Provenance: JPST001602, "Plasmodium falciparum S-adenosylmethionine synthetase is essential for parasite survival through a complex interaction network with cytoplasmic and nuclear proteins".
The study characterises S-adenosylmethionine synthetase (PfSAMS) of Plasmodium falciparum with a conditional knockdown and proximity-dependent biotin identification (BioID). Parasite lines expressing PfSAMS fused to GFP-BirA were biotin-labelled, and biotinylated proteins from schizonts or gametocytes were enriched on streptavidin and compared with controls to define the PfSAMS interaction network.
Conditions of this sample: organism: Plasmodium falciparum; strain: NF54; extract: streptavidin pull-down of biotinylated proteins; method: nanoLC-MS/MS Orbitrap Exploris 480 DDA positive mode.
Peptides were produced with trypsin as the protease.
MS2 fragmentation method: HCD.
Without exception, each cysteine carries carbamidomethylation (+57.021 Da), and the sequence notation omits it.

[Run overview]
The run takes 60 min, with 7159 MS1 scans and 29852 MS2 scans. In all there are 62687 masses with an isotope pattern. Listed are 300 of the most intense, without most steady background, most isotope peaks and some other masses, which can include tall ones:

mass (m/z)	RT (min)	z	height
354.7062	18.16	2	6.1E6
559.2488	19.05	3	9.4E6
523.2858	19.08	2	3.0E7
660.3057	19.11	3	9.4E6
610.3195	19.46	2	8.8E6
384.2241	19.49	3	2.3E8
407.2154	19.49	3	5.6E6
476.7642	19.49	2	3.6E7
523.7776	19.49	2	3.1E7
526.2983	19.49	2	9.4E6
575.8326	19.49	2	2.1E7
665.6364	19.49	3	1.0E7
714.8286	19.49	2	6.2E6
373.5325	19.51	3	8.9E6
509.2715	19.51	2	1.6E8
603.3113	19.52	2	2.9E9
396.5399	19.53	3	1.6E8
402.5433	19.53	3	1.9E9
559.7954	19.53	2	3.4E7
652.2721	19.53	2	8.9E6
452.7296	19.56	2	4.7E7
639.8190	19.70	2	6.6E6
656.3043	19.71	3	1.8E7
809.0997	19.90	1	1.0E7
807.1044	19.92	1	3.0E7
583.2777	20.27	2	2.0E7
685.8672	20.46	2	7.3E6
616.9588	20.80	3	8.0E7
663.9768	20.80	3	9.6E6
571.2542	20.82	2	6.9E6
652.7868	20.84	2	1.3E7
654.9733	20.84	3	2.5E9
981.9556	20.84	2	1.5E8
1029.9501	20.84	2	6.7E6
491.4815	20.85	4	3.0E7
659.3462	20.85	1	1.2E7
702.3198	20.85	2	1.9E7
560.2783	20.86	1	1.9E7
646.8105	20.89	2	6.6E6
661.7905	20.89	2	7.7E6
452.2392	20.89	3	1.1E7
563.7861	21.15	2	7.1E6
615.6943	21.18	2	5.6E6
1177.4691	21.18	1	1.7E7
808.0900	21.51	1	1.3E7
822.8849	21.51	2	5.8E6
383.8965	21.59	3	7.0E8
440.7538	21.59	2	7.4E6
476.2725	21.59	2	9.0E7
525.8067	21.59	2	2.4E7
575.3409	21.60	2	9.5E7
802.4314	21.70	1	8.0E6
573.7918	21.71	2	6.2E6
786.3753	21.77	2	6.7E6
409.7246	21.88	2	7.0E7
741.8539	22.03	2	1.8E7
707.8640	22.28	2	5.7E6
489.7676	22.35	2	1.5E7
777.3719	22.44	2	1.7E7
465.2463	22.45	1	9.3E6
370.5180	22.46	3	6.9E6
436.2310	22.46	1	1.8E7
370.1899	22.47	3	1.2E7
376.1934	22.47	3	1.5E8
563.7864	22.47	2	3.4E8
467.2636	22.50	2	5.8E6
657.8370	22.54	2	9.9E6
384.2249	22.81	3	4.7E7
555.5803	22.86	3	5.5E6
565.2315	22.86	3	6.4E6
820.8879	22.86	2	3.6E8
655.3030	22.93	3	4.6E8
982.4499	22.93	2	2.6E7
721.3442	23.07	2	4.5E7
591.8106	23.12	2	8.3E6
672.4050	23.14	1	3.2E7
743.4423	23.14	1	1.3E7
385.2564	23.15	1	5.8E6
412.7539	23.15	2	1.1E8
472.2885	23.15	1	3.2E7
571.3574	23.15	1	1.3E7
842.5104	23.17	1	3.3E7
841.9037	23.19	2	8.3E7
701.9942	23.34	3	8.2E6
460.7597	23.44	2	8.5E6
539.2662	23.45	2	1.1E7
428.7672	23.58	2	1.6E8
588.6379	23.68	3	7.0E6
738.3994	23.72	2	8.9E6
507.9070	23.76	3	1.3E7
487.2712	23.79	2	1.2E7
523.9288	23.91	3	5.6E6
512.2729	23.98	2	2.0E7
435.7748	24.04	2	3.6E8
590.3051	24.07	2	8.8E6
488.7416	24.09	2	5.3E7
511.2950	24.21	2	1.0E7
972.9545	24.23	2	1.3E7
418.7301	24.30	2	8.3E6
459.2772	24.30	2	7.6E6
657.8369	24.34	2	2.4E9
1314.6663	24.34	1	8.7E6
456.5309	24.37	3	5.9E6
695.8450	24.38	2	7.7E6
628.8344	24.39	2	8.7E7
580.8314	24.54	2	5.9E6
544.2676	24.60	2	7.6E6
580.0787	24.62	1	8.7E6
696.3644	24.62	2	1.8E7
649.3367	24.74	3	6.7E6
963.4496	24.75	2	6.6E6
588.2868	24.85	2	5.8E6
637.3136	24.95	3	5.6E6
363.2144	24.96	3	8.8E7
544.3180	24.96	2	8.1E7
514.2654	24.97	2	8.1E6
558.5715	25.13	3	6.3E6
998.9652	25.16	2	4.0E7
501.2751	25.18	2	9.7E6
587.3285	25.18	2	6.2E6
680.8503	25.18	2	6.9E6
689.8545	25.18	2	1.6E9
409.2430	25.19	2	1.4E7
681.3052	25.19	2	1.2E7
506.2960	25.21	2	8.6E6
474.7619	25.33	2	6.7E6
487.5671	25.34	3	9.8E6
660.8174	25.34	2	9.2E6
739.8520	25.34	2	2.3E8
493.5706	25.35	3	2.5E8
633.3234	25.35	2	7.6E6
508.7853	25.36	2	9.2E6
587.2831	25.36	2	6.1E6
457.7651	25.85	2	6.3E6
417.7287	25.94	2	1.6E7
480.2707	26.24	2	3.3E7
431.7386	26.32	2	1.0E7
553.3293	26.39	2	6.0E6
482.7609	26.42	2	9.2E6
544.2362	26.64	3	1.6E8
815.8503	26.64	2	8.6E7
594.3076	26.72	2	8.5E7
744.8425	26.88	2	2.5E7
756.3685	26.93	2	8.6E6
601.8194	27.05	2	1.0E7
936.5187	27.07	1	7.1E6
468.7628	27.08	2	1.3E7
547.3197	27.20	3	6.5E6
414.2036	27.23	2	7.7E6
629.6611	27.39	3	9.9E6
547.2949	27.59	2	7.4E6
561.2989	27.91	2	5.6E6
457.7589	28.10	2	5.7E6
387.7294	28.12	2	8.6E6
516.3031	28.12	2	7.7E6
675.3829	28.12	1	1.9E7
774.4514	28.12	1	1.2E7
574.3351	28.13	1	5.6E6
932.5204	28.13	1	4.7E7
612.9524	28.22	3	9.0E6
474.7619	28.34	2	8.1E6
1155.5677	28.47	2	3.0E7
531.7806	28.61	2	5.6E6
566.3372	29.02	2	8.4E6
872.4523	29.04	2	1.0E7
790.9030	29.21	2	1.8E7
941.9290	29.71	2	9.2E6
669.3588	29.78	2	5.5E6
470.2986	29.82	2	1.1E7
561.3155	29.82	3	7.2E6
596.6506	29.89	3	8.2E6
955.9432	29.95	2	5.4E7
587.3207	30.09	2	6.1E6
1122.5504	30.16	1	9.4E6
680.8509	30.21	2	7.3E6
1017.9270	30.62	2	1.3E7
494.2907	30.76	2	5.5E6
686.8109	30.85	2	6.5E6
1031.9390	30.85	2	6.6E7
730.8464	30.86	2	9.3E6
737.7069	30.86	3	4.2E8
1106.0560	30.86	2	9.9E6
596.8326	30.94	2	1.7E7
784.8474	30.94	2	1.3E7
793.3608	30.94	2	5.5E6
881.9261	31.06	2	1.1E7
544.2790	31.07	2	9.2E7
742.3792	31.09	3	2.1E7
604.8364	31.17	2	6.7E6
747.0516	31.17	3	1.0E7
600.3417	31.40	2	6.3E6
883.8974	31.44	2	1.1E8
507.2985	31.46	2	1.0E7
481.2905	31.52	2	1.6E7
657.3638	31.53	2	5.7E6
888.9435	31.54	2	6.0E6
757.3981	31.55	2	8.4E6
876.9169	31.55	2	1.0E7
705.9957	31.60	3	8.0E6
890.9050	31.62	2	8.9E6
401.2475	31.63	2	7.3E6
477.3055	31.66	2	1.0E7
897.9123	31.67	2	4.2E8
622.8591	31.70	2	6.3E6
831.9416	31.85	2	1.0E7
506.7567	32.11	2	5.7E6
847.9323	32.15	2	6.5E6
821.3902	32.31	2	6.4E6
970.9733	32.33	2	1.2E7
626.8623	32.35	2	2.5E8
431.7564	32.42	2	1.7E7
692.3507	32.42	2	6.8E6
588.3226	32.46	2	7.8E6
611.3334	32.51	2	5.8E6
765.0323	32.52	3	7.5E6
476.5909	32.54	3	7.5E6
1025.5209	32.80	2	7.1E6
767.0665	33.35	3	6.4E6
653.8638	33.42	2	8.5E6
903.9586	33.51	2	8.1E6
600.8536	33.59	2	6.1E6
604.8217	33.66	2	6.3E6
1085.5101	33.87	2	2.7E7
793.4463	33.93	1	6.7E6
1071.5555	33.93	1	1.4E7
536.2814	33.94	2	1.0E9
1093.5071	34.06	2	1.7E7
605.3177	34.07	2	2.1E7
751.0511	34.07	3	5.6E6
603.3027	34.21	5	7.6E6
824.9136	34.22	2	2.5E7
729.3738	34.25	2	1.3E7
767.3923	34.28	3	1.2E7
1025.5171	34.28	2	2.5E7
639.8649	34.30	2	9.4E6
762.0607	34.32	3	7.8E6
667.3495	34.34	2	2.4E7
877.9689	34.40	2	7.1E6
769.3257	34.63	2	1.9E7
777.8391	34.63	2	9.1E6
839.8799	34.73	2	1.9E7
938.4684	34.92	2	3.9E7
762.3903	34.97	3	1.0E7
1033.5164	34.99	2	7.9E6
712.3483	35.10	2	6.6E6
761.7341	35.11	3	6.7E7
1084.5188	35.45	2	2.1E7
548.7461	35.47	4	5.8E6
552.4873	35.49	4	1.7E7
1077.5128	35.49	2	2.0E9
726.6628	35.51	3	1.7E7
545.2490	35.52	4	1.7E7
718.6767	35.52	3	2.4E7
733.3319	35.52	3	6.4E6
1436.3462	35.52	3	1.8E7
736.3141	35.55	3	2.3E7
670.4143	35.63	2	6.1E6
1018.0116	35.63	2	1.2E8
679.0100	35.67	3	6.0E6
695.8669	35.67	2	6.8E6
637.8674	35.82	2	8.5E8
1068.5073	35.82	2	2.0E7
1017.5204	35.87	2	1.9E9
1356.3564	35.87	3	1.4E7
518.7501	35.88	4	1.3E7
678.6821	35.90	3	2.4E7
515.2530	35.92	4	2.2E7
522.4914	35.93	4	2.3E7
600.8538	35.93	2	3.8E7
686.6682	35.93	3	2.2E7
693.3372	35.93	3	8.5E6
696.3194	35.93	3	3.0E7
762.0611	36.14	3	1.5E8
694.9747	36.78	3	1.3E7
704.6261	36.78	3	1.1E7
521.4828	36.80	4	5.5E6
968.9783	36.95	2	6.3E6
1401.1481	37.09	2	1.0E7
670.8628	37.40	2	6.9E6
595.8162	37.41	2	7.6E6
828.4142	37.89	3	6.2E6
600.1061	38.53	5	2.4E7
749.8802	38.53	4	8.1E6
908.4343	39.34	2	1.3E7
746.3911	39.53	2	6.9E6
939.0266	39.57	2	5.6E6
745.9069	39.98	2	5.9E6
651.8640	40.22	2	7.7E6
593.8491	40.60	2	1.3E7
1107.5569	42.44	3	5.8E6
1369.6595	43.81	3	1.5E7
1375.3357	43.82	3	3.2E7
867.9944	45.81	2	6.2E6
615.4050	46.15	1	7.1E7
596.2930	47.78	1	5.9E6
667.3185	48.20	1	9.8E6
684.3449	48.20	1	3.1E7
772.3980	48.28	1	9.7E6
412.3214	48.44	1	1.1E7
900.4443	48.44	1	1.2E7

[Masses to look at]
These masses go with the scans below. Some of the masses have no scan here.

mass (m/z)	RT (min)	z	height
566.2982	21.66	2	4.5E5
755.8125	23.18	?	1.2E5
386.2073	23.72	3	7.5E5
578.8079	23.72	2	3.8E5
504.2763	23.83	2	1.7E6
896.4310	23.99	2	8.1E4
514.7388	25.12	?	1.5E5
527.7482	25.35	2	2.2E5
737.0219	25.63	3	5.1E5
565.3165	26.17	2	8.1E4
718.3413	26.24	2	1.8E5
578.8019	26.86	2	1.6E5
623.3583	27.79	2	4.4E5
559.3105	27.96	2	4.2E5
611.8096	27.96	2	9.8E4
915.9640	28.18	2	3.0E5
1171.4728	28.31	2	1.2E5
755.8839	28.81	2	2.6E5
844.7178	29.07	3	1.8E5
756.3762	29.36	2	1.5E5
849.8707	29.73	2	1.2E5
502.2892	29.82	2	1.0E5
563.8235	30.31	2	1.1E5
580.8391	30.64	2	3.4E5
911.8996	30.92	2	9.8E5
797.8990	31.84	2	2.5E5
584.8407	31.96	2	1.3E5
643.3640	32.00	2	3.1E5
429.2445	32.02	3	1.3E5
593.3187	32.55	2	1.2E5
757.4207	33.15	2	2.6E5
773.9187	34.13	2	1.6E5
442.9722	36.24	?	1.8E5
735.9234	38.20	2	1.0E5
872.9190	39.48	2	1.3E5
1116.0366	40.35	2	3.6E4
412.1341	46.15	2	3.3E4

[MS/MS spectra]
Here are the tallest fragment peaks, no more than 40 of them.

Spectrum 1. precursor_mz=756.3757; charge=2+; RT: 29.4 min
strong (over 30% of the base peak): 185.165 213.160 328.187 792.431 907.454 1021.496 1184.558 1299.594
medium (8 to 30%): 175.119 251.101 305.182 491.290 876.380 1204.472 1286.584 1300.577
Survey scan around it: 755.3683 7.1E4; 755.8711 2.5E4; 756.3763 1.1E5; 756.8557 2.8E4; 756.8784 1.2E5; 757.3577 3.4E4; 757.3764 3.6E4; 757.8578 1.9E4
Fragment annotation:
  305.182 y3 +GTK
  792.431 y8
  907.454 y9 +N[+0.9840]
  1021.496 y10 +N
  1184.558 y11 +Y
  1299.594 y12 +D
  213.160 b2 +VL
  328.187 b3 +D
  185.165 a2
Candidates:
* VLDYNN[+0.9840]GPFSVGTK (firm)

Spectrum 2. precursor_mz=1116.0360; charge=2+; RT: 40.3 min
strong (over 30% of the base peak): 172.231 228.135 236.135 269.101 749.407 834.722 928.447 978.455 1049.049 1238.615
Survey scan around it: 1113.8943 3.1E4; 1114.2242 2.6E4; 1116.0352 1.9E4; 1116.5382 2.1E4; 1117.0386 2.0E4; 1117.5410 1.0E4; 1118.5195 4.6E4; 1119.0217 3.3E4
Fragment annotation:
  978.455 y8
  1238.615 y10 +FI
  228.135 b2 +NL
Candidates:
* NLSEFSDTVFIEIDSNCIK (tentative)

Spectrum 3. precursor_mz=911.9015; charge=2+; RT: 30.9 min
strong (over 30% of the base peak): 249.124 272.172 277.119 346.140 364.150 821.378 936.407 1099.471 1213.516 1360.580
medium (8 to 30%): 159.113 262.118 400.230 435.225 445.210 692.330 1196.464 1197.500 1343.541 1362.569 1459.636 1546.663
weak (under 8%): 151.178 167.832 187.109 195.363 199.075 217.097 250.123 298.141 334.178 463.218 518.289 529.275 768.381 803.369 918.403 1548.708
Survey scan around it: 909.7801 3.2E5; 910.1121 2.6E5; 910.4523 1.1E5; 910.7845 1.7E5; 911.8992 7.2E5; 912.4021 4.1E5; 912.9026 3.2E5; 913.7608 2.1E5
Fragment annotation:
  272.172 y2 +PR
  400.230 y3 +Q
  529.275 y4 +E
  692.330 y5 +Y
  821.378 y6 +E
  936.407 y7 +D
  1099.471 y8 +Y
  1213.516 y9 +N
  1360.580 y10 +F
  1459.636 y11 +V
  1546.663 y12 +S
  277.119 b2 +FE
  364.150 b3 +S
  463.218 b4 +V
  803.369 y6-H2O
  918.403 y7-H2O
  1343.541 y10-NH3
  346.140 b3-H2O
  445.210 b4-H2O
  249.124 a2
  435.225 a4
  159.113 SV-CO internal
  187.109 SV internal
  262.118 FN internal
  334.178 SVF internal
Candidates:
* FESVFNYDEYEQPR (firm)

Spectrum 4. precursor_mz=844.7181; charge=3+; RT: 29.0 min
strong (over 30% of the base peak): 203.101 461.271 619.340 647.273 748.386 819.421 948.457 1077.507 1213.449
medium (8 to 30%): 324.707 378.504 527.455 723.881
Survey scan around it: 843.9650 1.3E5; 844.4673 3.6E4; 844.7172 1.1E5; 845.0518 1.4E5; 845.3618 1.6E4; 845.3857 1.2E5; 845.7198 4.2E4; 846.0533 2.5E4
Fragment annotation:
  461.271 y4
  619.340 y6 +GT
  748.386 y7 +E
  819.421 y8 +A
  948.457 y9 +E
  1077.507 y10 +E
  203.101 b2 +TT
Candidates:
* TTDNTYKEMEELEEAEGTSNLK (good)

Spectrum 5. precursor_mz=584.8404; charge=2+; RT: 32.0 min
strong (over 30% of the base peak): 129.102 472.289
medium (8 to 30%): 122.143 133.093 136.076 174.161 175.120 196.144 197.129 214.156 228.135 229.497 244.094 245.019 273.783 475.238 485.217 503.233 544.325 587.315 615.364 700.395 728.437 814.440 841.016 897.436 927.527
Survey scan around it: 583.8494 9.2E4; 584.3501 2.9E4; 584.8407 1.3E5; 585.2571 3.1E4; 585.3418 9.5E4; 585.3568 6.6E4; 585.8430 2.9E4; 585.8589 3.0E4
Fragment annotation:
  175.120 y1 +R
  472.289 y4 +PSI
  587.315 y5 +D
  700.395 y6 +L
  814.440 y7 +N
  927.527 y8 +L
  214.156 a2
Candidates:
* QLLNLDPSIR (firm)

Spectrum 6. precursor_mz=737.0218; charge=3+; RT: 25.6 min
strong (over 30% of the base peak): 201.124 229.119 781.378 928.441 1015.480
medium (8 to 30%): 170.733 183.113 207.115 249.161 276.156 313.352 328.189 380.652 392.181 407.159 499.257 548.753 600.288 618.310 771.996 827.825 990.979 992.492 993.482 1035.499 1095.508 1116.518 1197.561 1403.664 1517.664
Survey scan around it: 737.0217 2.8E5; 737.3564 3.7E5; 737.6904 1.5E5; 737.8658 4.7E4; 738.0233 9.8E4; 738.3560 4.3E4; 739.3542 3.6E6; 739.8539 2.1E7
Fragment annotation:
  276.156 y2 +EK
  618.310 y5 +NEV
  781.378 y6 +Y
  928.441 y7 +F
  1015.480 y8 +S
  1116.518 y9 +T
  1517.664 y13
  990.979 y17(2+)
  229.119 b2 +VE
  328.189 b3 +V
  992.492 b9
  600.288 y5-H2O
  201.124 a2
  407.159 YNE internal
Candidates:
* VEVLNHNGETTSFYNEVEK (firm)

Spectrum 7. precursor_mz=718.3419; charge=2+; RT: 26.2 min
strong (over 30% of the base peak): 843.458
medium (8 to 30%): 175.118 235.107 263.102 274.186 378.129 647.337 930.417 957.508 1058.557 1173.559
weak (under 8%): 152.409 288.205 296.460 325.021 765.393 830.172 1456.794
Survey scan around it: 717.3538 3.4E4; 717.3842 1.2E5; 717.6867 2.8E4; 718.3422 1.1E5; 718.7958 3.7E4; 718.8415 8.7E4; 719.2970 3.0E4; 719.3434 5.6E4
Fragment annotation:
  175.118 y1 +R
  288.205 y2 +I
  647.337 y5 +TEE
  843.458 y7 +PV
  957.508 y8 +N
  1058.557 y9 +T
  1173.559 y10 +D
  263.102 b2 +FD
  378.129 b3 +D
  235.107 a2
Candidates:
* FDDTNPVTEEIR (firm)

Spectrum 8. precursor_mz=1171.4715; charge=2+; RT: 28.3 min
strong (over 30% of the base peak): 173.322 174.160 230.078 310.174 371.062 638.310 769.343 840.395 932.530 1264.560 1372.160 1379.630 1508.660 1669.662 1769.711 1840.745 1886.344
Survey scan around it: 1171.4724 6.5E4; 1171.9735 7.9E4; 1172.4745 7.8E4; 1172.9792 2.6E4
Fragment annotation:
  310.174 y2 +YK
  638.310 y5 +EQA
  769.343 y6 +M
  840.395 y7 +A
  1264.560 y10 +FNY
  1508.660 y12 +ED
  1769.711 y14 +TC
  1840.745 y15 +A
  230.078 b2 +ND
Candidates:
* NDGNTATCEDFNYAMEQAYK (good)

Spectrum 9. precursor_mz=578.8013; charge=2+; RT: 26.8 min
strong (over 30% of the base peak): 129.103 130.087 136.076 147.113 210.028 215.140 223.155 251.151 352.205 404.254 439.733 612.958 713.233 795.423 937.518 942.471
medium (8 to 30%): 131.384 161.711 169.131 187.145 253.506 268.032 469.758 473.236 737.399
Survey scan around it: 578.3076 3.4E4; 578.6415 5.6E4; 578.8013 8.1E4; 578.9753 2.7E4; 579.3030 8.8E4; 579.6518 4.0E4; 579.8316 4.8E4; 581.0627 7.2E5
Fragment annotation:
  147.113 y1 +K
  404.254 y4 +IGS
  795.423 y7 +YLD
  942.471 y8 +M[+15.9949]
  215.140 b2 +LT
  129.103 y1-H2O
  130.087 y1-NH3
  187.145 a2
  136.076 imm. Y
Candidates:
* LTM[+15.9949]YLDIGSK (good)

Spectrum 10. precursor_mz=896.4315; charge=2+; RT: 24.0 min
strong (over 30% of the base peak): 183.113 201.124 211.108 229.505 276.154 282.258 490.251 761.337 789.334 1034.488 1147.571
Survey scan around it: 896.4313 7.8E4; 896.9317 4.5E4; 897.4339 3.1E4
Fragment annotation:
  276.154 y2 +EK
  490.251 y4 +VD
  1034.488 y9
  1147.571 y10 +L
  211.108 b2-H2O
  201.124 a2
Candidates:
* EVGETELSTQEVVDEK (good)

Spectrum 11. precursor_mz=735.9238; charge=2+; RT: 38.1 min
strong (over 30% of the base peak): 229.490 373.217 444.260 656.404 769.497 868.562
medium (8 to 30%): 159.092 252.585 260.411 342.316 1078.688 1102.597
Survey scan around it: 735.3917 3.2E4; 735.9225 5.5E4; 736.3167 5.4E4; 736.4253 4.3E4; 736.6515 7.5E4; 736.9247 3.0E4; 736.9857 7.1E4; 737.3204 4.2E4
Fragment annotation:
  373.217 y3 +PTR
  444.260 y4 +A
  656.404 y6 +VL
  769.497 y7 +L
  868.562 y8 +V
  1078.688 y10 +PI
Candidates:
* YGDGPIVLVLAPTR (good)

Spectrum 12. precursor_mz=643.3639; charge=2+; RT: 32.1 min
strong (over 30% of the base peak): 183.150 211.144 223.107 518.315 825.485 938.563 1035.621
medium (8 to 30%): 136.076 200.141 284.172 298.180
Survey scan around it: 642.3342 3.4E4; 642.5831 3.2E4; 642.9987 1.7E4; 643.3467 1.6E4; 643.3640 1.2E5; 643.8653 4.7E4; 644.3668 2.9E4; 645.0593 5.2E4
Fragment annotation:
  284.172 y2 +HK
  825.485 y7
  938.563 y8 +L
  1035.621 y9 +P
  518.315 y9(2+)
  223.107 a2
  183.150 PL-CO internal
  211.144 PL internal
  136.076 imm. Y
Candidates:
* SYPLSLVLEHK (good)

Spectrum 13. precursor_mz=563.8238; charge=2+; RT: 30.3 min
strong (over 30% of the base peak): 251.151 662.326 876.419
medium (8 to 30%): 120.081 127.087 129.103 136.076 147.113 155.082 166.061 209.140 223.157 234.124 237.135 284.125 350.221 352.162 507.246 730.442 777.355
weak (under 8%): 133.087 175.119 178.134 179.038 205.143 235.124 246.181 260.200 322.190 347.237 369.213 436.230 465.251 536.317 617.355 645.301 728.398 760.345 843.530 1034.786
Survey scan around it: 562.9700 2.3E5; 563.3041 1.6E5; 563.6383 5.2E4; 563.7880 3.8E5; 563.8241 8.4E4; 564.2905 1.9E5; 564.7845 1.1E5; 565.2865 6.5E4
Fragment annotation:
  147.113 y1 +K
  246.181 y2 +V
  617.355 y5 +IEE
  730.442 y6 +I
  843.530 y7 +I
  155.082 b2 +GP
  284.125 b3 +E
  129.103 y1-H2O
  127.087 a2
Candidates:
* GPEIIIEEVK (good)

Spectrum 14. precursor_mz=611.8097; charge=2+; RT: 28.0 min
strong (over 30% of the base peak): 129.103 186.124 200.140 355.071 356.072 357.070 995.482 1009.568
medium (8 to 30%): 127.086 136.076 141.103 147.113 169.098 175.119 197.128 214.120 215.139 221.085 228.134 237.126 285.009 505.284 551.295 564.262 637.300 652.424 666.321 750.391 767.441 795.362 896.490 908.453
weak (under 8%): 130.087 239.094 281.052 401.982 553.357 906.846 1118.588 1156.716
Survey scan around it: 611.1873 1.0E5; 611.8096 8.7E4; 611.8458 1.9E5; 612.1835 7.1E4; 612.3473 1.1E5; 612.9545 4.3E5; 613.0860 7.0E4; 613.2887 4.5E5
Fragment annotation:
  175.119 y1 +R
  551.295 y4 +YVN
  666.321 y5 +D
  795.362 y6 +E
  908.453 y7 +L
  995.482 y8 +S
  228.134 b2 +NI
  200.140 a2
  136.076 imm. Y
Candidates:
* NISLEDYVNR (firm)

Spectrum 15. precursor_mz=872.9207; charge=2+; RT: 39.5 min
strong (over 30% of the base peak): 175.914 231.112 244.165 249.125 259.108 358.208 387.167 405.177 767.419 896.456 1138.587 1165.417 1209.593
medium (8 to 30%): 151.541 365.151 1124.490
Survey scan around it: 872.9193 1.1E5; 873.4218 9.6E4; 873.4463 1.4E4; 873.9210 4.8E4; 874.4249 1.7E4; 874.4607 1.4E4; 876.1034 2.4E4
Fragment annotation:
  244.165 y2 +PK
  358.208 y3 +N
  767.419 y6 +YFV
  896.456 y7 +E
  1138.587 y9 +EI
  1209.593 y10 +A
  405.177 b3 +EFQ
  259.108 b2-H2O
  387.167 b3-H2O
  249.125 a2
Candidates:
* EFQMAEIEYFVNPK (firm)

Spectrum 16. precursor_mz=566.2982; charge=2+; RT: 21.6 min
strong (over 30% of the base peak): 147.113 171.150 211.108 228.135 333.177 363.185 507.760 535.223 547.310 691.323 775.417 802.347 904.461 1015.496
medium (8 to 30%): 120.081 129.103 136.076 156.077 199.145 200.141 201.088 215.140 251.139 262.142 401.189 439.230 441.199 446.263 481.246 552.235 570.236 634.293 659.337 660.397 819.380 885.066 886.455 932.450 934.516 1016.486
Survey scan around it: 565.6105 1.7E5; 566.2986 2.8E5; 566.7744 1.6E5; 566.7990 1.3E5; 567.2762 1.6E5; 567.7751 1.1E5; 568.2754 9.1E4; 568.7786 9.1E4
Fragment annotation:
  147.113 y1 +K
  262.142 y2 +D
  333.177 y3 +A
  446.263 y4 +I
  547.310 y5 +T
  660.397 y6 +L
  775.417 y7 +D
  904.461 y8 +E
  228.135 b2 +VQ
  129.103 y1-H2O
  886.455 y8-H2O
  1015.496 y9-NH3
  507.760 y9-H2O(2+)
  211.108 b2-NH3
  200.141 a2
  215.140 LT internal
Candidates:
* VQEDLTIADK (firm)

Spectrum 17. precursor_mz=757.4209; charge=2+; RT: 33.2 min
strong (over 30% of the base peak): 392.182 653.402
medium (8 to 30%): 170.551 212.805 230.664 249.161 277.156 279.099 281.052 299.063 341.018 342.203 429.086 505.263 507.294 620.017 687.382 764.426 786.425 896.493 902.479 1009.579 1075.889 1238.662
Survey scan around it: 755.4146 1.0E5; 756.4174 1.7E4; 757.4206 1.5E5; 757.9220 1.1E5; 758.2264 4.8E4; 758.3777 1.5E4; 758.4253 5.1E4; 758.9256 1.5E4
Fragment annotation:
  653.402 y6
  896.493 y8 +NE
  1009.579 y9 +L
  277.156 b2 +LY
  392.182 b3 +D
  505.263 b4 +L
  764.426 y7-H2O
  249.161 a2
  279.099 YD internal
  342.203 DLL internal
  507.294 PPNVV internal
Candidates:
* LYDLLNEPPNVVK (good)

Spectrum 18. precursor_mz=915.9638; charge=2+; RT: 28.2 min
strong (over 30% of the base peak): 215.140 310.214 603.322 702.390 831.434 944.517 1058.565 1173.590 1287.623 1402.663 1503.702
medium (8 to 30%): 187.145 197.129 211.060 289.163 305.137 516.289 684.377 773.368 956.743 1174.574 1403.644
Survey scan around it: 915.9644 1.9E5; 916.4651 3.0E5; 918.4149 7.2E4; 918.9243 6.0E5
Fragment annotation:
  289.163 y2 +NR
  516.289 y4 +NL
  603.322 y5 +S
  702.390 y6 +V
  831.434 y7 +E
  944.517 y8 +I
  1058.565 y9 +N
  1173.590 y10 +D
  1287.623 y11 +N
  1402.663 y12 +D
  1503.702 y13 +T
  215.140 b2 +LT
  773.368 b7
  684.377 y6-H2O
  197.129 b2-H2O
  310.214 b3-H2O
  187.145 a2
Candidates:
* LTITDNDNIEVSNLNR (firm)

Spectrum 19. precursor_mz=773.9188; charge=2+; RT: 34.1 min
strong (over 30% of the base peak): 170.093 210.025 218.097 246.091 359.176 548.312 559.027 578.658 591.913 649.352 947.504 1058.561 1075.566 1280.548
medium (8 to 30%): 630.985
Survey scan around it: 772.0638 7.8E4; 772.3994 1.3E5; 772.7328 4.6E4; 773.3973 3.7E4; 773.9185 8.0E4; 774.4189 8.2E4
Fragment annotation:
  548.312 y5
  649.352 y6 +T
  947.504 y9 +NAI
  1075.566 y10 +Q
  246.091 b2 +NM
  359.176 b3 +L
  1058.561 y10-NH3
  218.097 a2
Candidates:
* NMLIQNAITSLNSK (good)

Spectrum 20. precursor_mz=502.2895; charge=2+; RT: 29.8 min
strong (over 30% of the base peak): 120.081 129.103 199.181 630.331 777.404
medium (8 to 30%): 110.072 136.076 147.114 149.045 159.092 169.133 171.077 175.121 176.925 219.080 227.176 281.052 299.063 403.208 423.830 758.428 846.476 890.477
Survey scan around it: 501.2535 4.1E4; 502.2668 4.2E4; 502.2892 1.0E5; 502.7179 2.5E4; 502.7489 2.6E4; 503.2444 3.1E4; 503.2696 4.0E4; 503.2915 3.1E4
Fragment annotation:
  175.121 y1 +R
  403.208 y3 +NN
  630.331 y5 +NL
  777.404 y6 +F
  890.477 y7 +L
  227.176 b2 +IL
  199.181 a2
  120.081 imm. F
Candidates:
* ILFNLNNR (firm)

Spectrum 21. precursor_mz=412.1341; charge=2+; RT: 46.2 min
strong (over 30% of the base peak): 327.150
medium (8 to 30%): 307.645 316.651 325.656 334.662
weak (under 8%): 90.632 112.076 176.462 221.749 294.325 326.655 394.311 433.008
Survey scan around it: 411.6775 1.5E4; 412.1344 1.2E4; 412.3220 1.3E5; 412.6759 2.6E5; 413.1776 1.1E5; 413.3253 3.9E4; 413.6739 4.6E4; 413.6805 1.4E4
Fragment annotation: none
Candidates: no reliable match

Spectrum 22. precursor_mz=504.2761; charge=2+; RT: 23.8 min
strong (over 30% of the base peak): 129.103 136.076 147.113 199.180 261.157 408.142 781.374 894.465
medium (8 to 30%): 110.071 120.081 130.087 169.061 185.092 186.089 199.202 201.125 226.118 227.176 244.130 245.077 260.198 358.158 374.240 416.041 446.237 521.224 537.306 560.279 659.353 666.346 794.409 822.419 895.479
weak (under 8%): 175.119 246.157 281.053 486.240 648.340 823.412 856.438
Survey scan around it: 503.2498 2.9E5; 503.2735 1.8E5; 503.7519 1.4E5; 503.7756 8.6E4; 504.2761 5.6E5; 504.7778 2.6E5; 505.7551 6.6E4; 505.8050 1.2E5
Fragment annotation:
  147.113 y1 +K
  261.157 y2 +N
  374.240 y3 +I
  537.306 y4 +Y
  666.346 y5 +E
  781.374 y6 +D
  894.465 y7 +L
  227.176 b2 +IL
  129.103 y1-H2O
  130.087 y1-NH3
  244.130 y2-NH3
  648.340 y5-H2O
  199.180 a2
  245.077 DE internal
  408.142 DEY internal
  521.224 LDEY internal
  136.076 imm. Y
Candidates:
* ILDEYINK (firm)

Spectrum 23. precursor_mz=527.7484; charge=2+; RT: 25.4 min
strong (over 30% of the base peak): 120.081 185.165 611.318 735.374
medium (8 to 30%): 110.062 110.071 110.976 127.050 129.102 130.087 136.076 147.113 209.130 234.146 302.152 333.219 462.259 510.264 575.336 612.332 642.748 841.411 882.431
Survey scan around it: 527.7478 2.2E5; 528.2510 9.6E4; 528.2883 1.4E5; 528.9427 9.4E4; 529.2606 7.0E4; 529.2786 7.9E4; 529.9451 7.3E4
Fragment annotation:
  147.113 y1 +K
  234.146 y2 +S
  333.219 y3 +V
  462.259 y4 +E
  575.336 y5 +L
  735.374 y6 +C
  882.431 y7 +F
  129.102 y1-H2O
  130.087 y1-NH3
  120.081 imm. F
Candidates:
* GDFCLEVSK (firm)

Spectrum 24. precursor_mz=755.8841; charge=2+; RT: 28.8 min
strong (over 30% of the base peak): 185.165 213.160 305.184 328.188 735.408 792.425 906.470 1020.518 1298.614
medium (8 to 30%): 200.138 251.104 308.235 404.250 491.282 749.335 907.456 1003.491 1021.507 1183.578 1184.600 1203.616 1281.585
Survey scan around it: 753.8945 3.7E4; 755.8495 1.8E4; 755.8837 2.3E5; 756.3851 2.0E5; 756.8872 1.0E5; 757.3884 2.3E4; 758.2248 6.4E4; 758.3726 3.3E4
Compared with scan 1, the neutral mass is about 0.98 Da lighter. Recurring here: that scan's b2, b3, y3 and y8. Moved by the same mass: scan 1's y9 to 906.470, y10 to 1020.518, y11 to 1183.578, y12 to 1298.614.
Fragment annotation:
  305.184 y3 +GTK
  404.250 y4 +V
  491.282 y5 +S
  735.408 y7 +PF
  792.425 y8 +G
  906.470 y9 +N
  1020.518 y10 +N
  1183.578 y11 +Y
  1298.614 y12 +D
  213.160 b2 +VL
  328.188 b3 +D
  1003.491 y10-NH3
  1281.585 y12-NH3
  185.165 a2
Candidates:
* VLDYNNGPFSVGTK (firm)

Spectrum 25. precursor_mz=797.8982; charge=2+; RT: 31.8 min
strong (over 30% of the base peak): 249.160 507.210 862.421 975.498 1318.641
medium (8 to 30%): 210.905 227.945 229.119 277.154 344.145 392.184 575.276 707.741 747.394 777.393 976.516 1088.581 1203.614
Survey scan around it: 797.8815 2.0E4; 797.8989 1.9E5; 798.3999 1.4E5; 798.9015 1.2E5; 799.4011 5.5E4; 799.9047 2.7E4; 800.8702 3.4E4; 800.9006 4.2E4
Fragment annotation:
  747.394 y6
  862.421 y7 +D
  975.498 y8 +I
  1088.581 y9 +L
  1203.614 y10 +D
  1318.641 y11 +D
  277.154 b2 +YL
  392.184 b3 +D
  507.210 b4 +D
  249.160 a2
  229.119 LD internal
  344.145 LDD internal
Candidates:
* YLDDLIDEEQTIK (firm)

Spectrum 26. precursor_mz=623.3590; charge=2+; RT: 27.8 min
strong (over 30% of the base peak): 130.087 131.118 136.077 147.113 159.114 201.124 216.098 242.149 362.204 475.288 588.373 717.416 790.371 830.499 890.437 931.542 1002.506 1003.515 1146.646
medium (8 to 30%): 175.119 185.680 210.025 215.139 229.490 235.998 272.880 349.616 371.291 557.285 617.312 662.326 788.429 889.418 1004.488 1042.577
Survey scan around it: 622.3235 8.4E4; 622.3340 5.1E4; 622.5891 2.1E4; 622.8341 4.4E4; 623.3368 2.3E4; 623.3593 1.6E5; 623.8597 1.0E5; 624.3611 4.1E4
Fragment annotation:
  147.113 y1 +K
  362.204 y3 +SQ
  475.288 y4 +L
  588.373 y5 +I
  717.416 y6 +E
  830.499 y7 +L
  931.542 y8 +T
  1146.646 y10 +SQ
  130.087 y1-NH3
  1042.577 y9-NH3
  159.114 a2
  201.124 LS internal
  215.139 TL internal
  216.098 SQ internal
Candidates:
* VSQTLEILSQK (firm)

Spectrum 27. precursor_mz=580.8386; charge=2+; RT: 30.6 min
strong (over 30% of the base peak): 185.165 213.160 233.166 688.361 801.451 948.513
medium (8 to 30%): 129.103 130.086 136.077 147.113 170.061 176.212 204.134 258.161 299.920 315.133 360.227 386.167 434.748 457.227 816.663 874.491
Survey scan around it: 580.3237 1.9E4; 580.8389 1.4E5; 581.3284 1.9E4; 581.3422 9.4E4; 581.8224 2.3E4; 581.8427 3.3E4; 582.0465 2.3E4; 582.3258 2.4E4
Fragment annotation:
  147.113 y1 +K
  204.134 y2 +G
  688.361 y7
  801.451 y8 +L
  948.513 y9 +F
  213.160 b2 +LV
  360.227 b3 +F
  129.103 y1-H2O
  130.086 y1-NH3
  185.165 a2
  315.133 GEQ internal
  386.167 GEQA internal
Candidates:
* LVFLGEQAVGK (firm)

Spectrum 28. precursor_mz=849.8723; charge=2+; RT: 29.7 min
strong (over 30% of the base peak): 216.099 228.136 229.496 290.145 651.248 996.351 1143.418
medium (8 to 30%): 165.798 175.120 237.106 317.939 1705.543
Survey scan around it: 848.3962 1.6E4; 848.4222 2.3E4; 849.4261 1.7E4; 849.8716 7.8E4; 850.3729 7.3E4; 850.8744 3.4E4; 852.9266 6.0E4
Fragment annotation:
  175.120 y1 +R
  290.145 y2 +D
  651.248 y5 +DMD
  996.351 y8 +ETD
  1143.418 y9 +F
  228.136 b2 +IN
  216.099 NT internal
Candidates:
* INTNIFETDDMDDR (good)

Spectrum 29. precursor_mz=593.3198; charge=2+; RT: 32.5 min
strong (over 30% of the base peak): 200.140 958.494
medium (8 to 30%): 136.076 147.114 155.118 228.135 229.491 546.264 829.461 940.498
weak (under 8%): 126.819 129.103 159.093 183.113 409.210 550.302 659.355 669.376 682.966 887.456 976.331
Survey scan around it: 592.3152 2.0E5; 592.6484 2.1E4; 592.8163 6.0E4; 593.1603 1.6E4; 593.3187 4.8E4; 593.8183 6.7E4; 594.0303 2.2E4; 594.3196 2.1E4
Fragment annotation:
  147.114 y1 +K
  409.210 y3 +FD
  546.264 y4 +H
  659.355 y5 +I
  829.461 y7 +GI
  958.494 y8 +E
  228.135 b2 +NI
  129.103 y1-H2O
  940.498 y8-H2O
  200.140 a2
Candidates:
* NIEGIIHFDK (firm)

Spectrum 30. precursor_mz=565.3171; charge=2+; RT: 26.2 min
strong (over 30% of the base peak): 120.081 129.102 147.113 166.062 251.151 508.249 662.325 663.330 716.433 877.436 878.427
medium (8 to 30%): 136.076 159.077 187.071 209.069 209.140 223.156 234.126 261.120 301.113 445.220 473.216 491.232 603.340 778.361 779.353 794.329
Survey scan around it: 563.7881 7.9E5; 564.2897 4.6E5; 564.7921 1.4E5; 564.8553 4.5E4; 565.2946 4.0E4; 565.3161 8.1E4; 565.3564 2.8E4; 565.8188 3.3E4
Fragment annotation:
  147.113 y1 +K
  603.340 y5
  716.433 y6 +L
  187.071 b2 +GE
  301.113 b3 +N
  129.102 y1-H2O
  159.077 a2
Candidates:
* GENILQQSLK (good)

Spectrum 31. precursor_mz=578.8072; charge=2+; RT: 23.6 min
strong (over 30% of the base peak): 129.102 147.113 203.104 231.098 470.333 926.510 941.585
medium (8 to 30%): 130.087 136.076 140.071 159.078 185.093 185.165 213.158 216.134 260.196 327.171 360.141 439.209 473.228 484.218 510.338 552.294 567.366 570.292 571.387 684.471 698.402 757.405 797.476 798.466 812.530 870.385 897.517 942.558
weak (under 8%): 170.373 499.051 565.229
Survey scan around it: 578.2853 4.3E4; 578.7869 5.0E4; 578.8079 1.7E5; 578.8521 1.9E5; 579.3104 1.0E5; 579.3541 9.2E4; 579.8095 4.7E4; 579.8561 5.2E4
Fragment annotation:
  147.113 y1 +K
  260.196 y2 +L
  510.338 y4 +HI
  567.366 y5 +G
  698.402 y6 +M
  797.476 y7 +V
  926.510 y8 +E
  231.098 b2 +TE
  360.141 b3 +E
  129.102 y1-H2O
  130.087 y1-NH3
  203.104 a2
  570.292 p-NH3(2+)
Candidates:
* TEEVMGHILK (firm)

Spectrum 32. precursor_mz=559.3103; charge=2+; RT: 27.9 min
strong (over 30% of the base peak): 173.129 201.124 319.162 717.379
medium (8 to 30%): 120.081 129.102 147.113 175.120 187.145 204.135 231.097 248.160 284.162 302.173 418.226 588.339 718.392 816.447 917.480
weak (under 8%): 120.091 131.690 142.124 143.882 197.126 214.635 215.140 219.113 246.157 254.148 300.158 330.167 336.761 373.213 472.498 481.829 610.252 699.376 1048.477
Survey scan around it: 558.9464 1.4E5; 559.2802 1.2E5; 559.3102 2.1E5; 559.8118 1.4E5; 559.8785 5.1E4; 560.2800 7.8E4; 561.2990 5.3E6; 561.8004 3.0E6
Fragment annotation:
  147.113 y1 +K
  204.135 y2 +G
  319.162 y3 +N[+0.9840]
  418.226 y4 +V
  588.339 y6 +GL
  717.379 y7 +E
  816.447 y8 +V
  201.124 b2 +SL
  302.173 b3 +T
  129.102 y1-H2O
  699.376 y7-H2O
  284.162 b3-H2O
  173.129 a2
  187.145 LT-CO internal
  215.140 LT internal
  300.158 EGL internal
  330.167 TVE internal
Candidates:
* SLTVEGLVN[+0.9840]GK (firm)

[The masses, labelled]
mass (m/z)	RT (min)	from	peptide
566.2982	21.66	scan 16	VQEDLTIADK
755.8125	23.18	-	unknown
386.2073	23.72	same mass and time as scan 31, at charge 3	TEEVMGHILK
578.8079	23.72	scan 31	TEEVMGHILK
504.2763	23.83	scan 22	ILDEYINK
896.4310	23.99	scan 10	EVGETELSTQEVVDEK
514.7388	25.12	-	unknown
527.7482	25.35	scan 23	GDFCLEVSK
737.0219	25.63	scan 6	VEVLNHNGETTSFYNEVEK
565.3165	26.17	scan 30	GENILQQSLK
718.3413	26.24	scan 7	FDDTNPVTEEIR
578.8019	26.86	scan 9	LTM[+15.9949]YLDIGSK
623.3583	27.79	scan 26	VSQTLEILSQK
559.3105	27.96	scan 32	SLTVEGLVN[+0.9840]GK
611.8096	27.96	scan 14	NISLEDYVNR
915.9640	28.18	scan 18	LTITDNDNIEVSNLNR
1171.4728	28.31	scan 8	NDGNTATCEDFNYAMEQAYK
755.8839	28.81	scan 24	VLDYNNGPFSVGTK
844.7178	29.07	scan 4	TTDNTYKEMEELEEAEGTSNLK
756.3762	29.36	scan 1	VLDYNN[+0.9840]GPFSVGTK
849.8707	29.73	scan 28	INTNIFETDDMDDR
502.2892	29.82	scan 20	ILFNLNNR
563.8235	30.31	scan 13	GPEIIIEEVK
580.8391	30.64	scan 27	LVFLGEQAVGK
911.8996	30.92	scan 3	FESVFNYDEYEQPR
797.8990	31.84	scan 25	YLDDLIDEEQTIK
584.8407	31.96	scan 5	QLLNLDPSIR
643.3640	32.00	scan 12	SYPLSLVLEHK
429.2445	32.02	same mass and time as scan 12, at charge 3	SYPLSLVLEHK
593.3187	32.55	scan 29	NIEGIIHFDK
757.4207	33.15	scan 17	LYDLLNEPPNVVK
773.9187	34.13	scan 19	NMLIQNAITSLNSK
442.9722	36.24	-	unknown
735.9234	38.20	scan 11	YGDGPIVLVLAPTR
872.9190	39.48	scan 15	EFQMAEIEYFVNPK
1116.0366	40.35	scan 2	NLSEFSDTVFIEIDSNCIK (uncertain)
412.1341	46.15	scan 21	unknown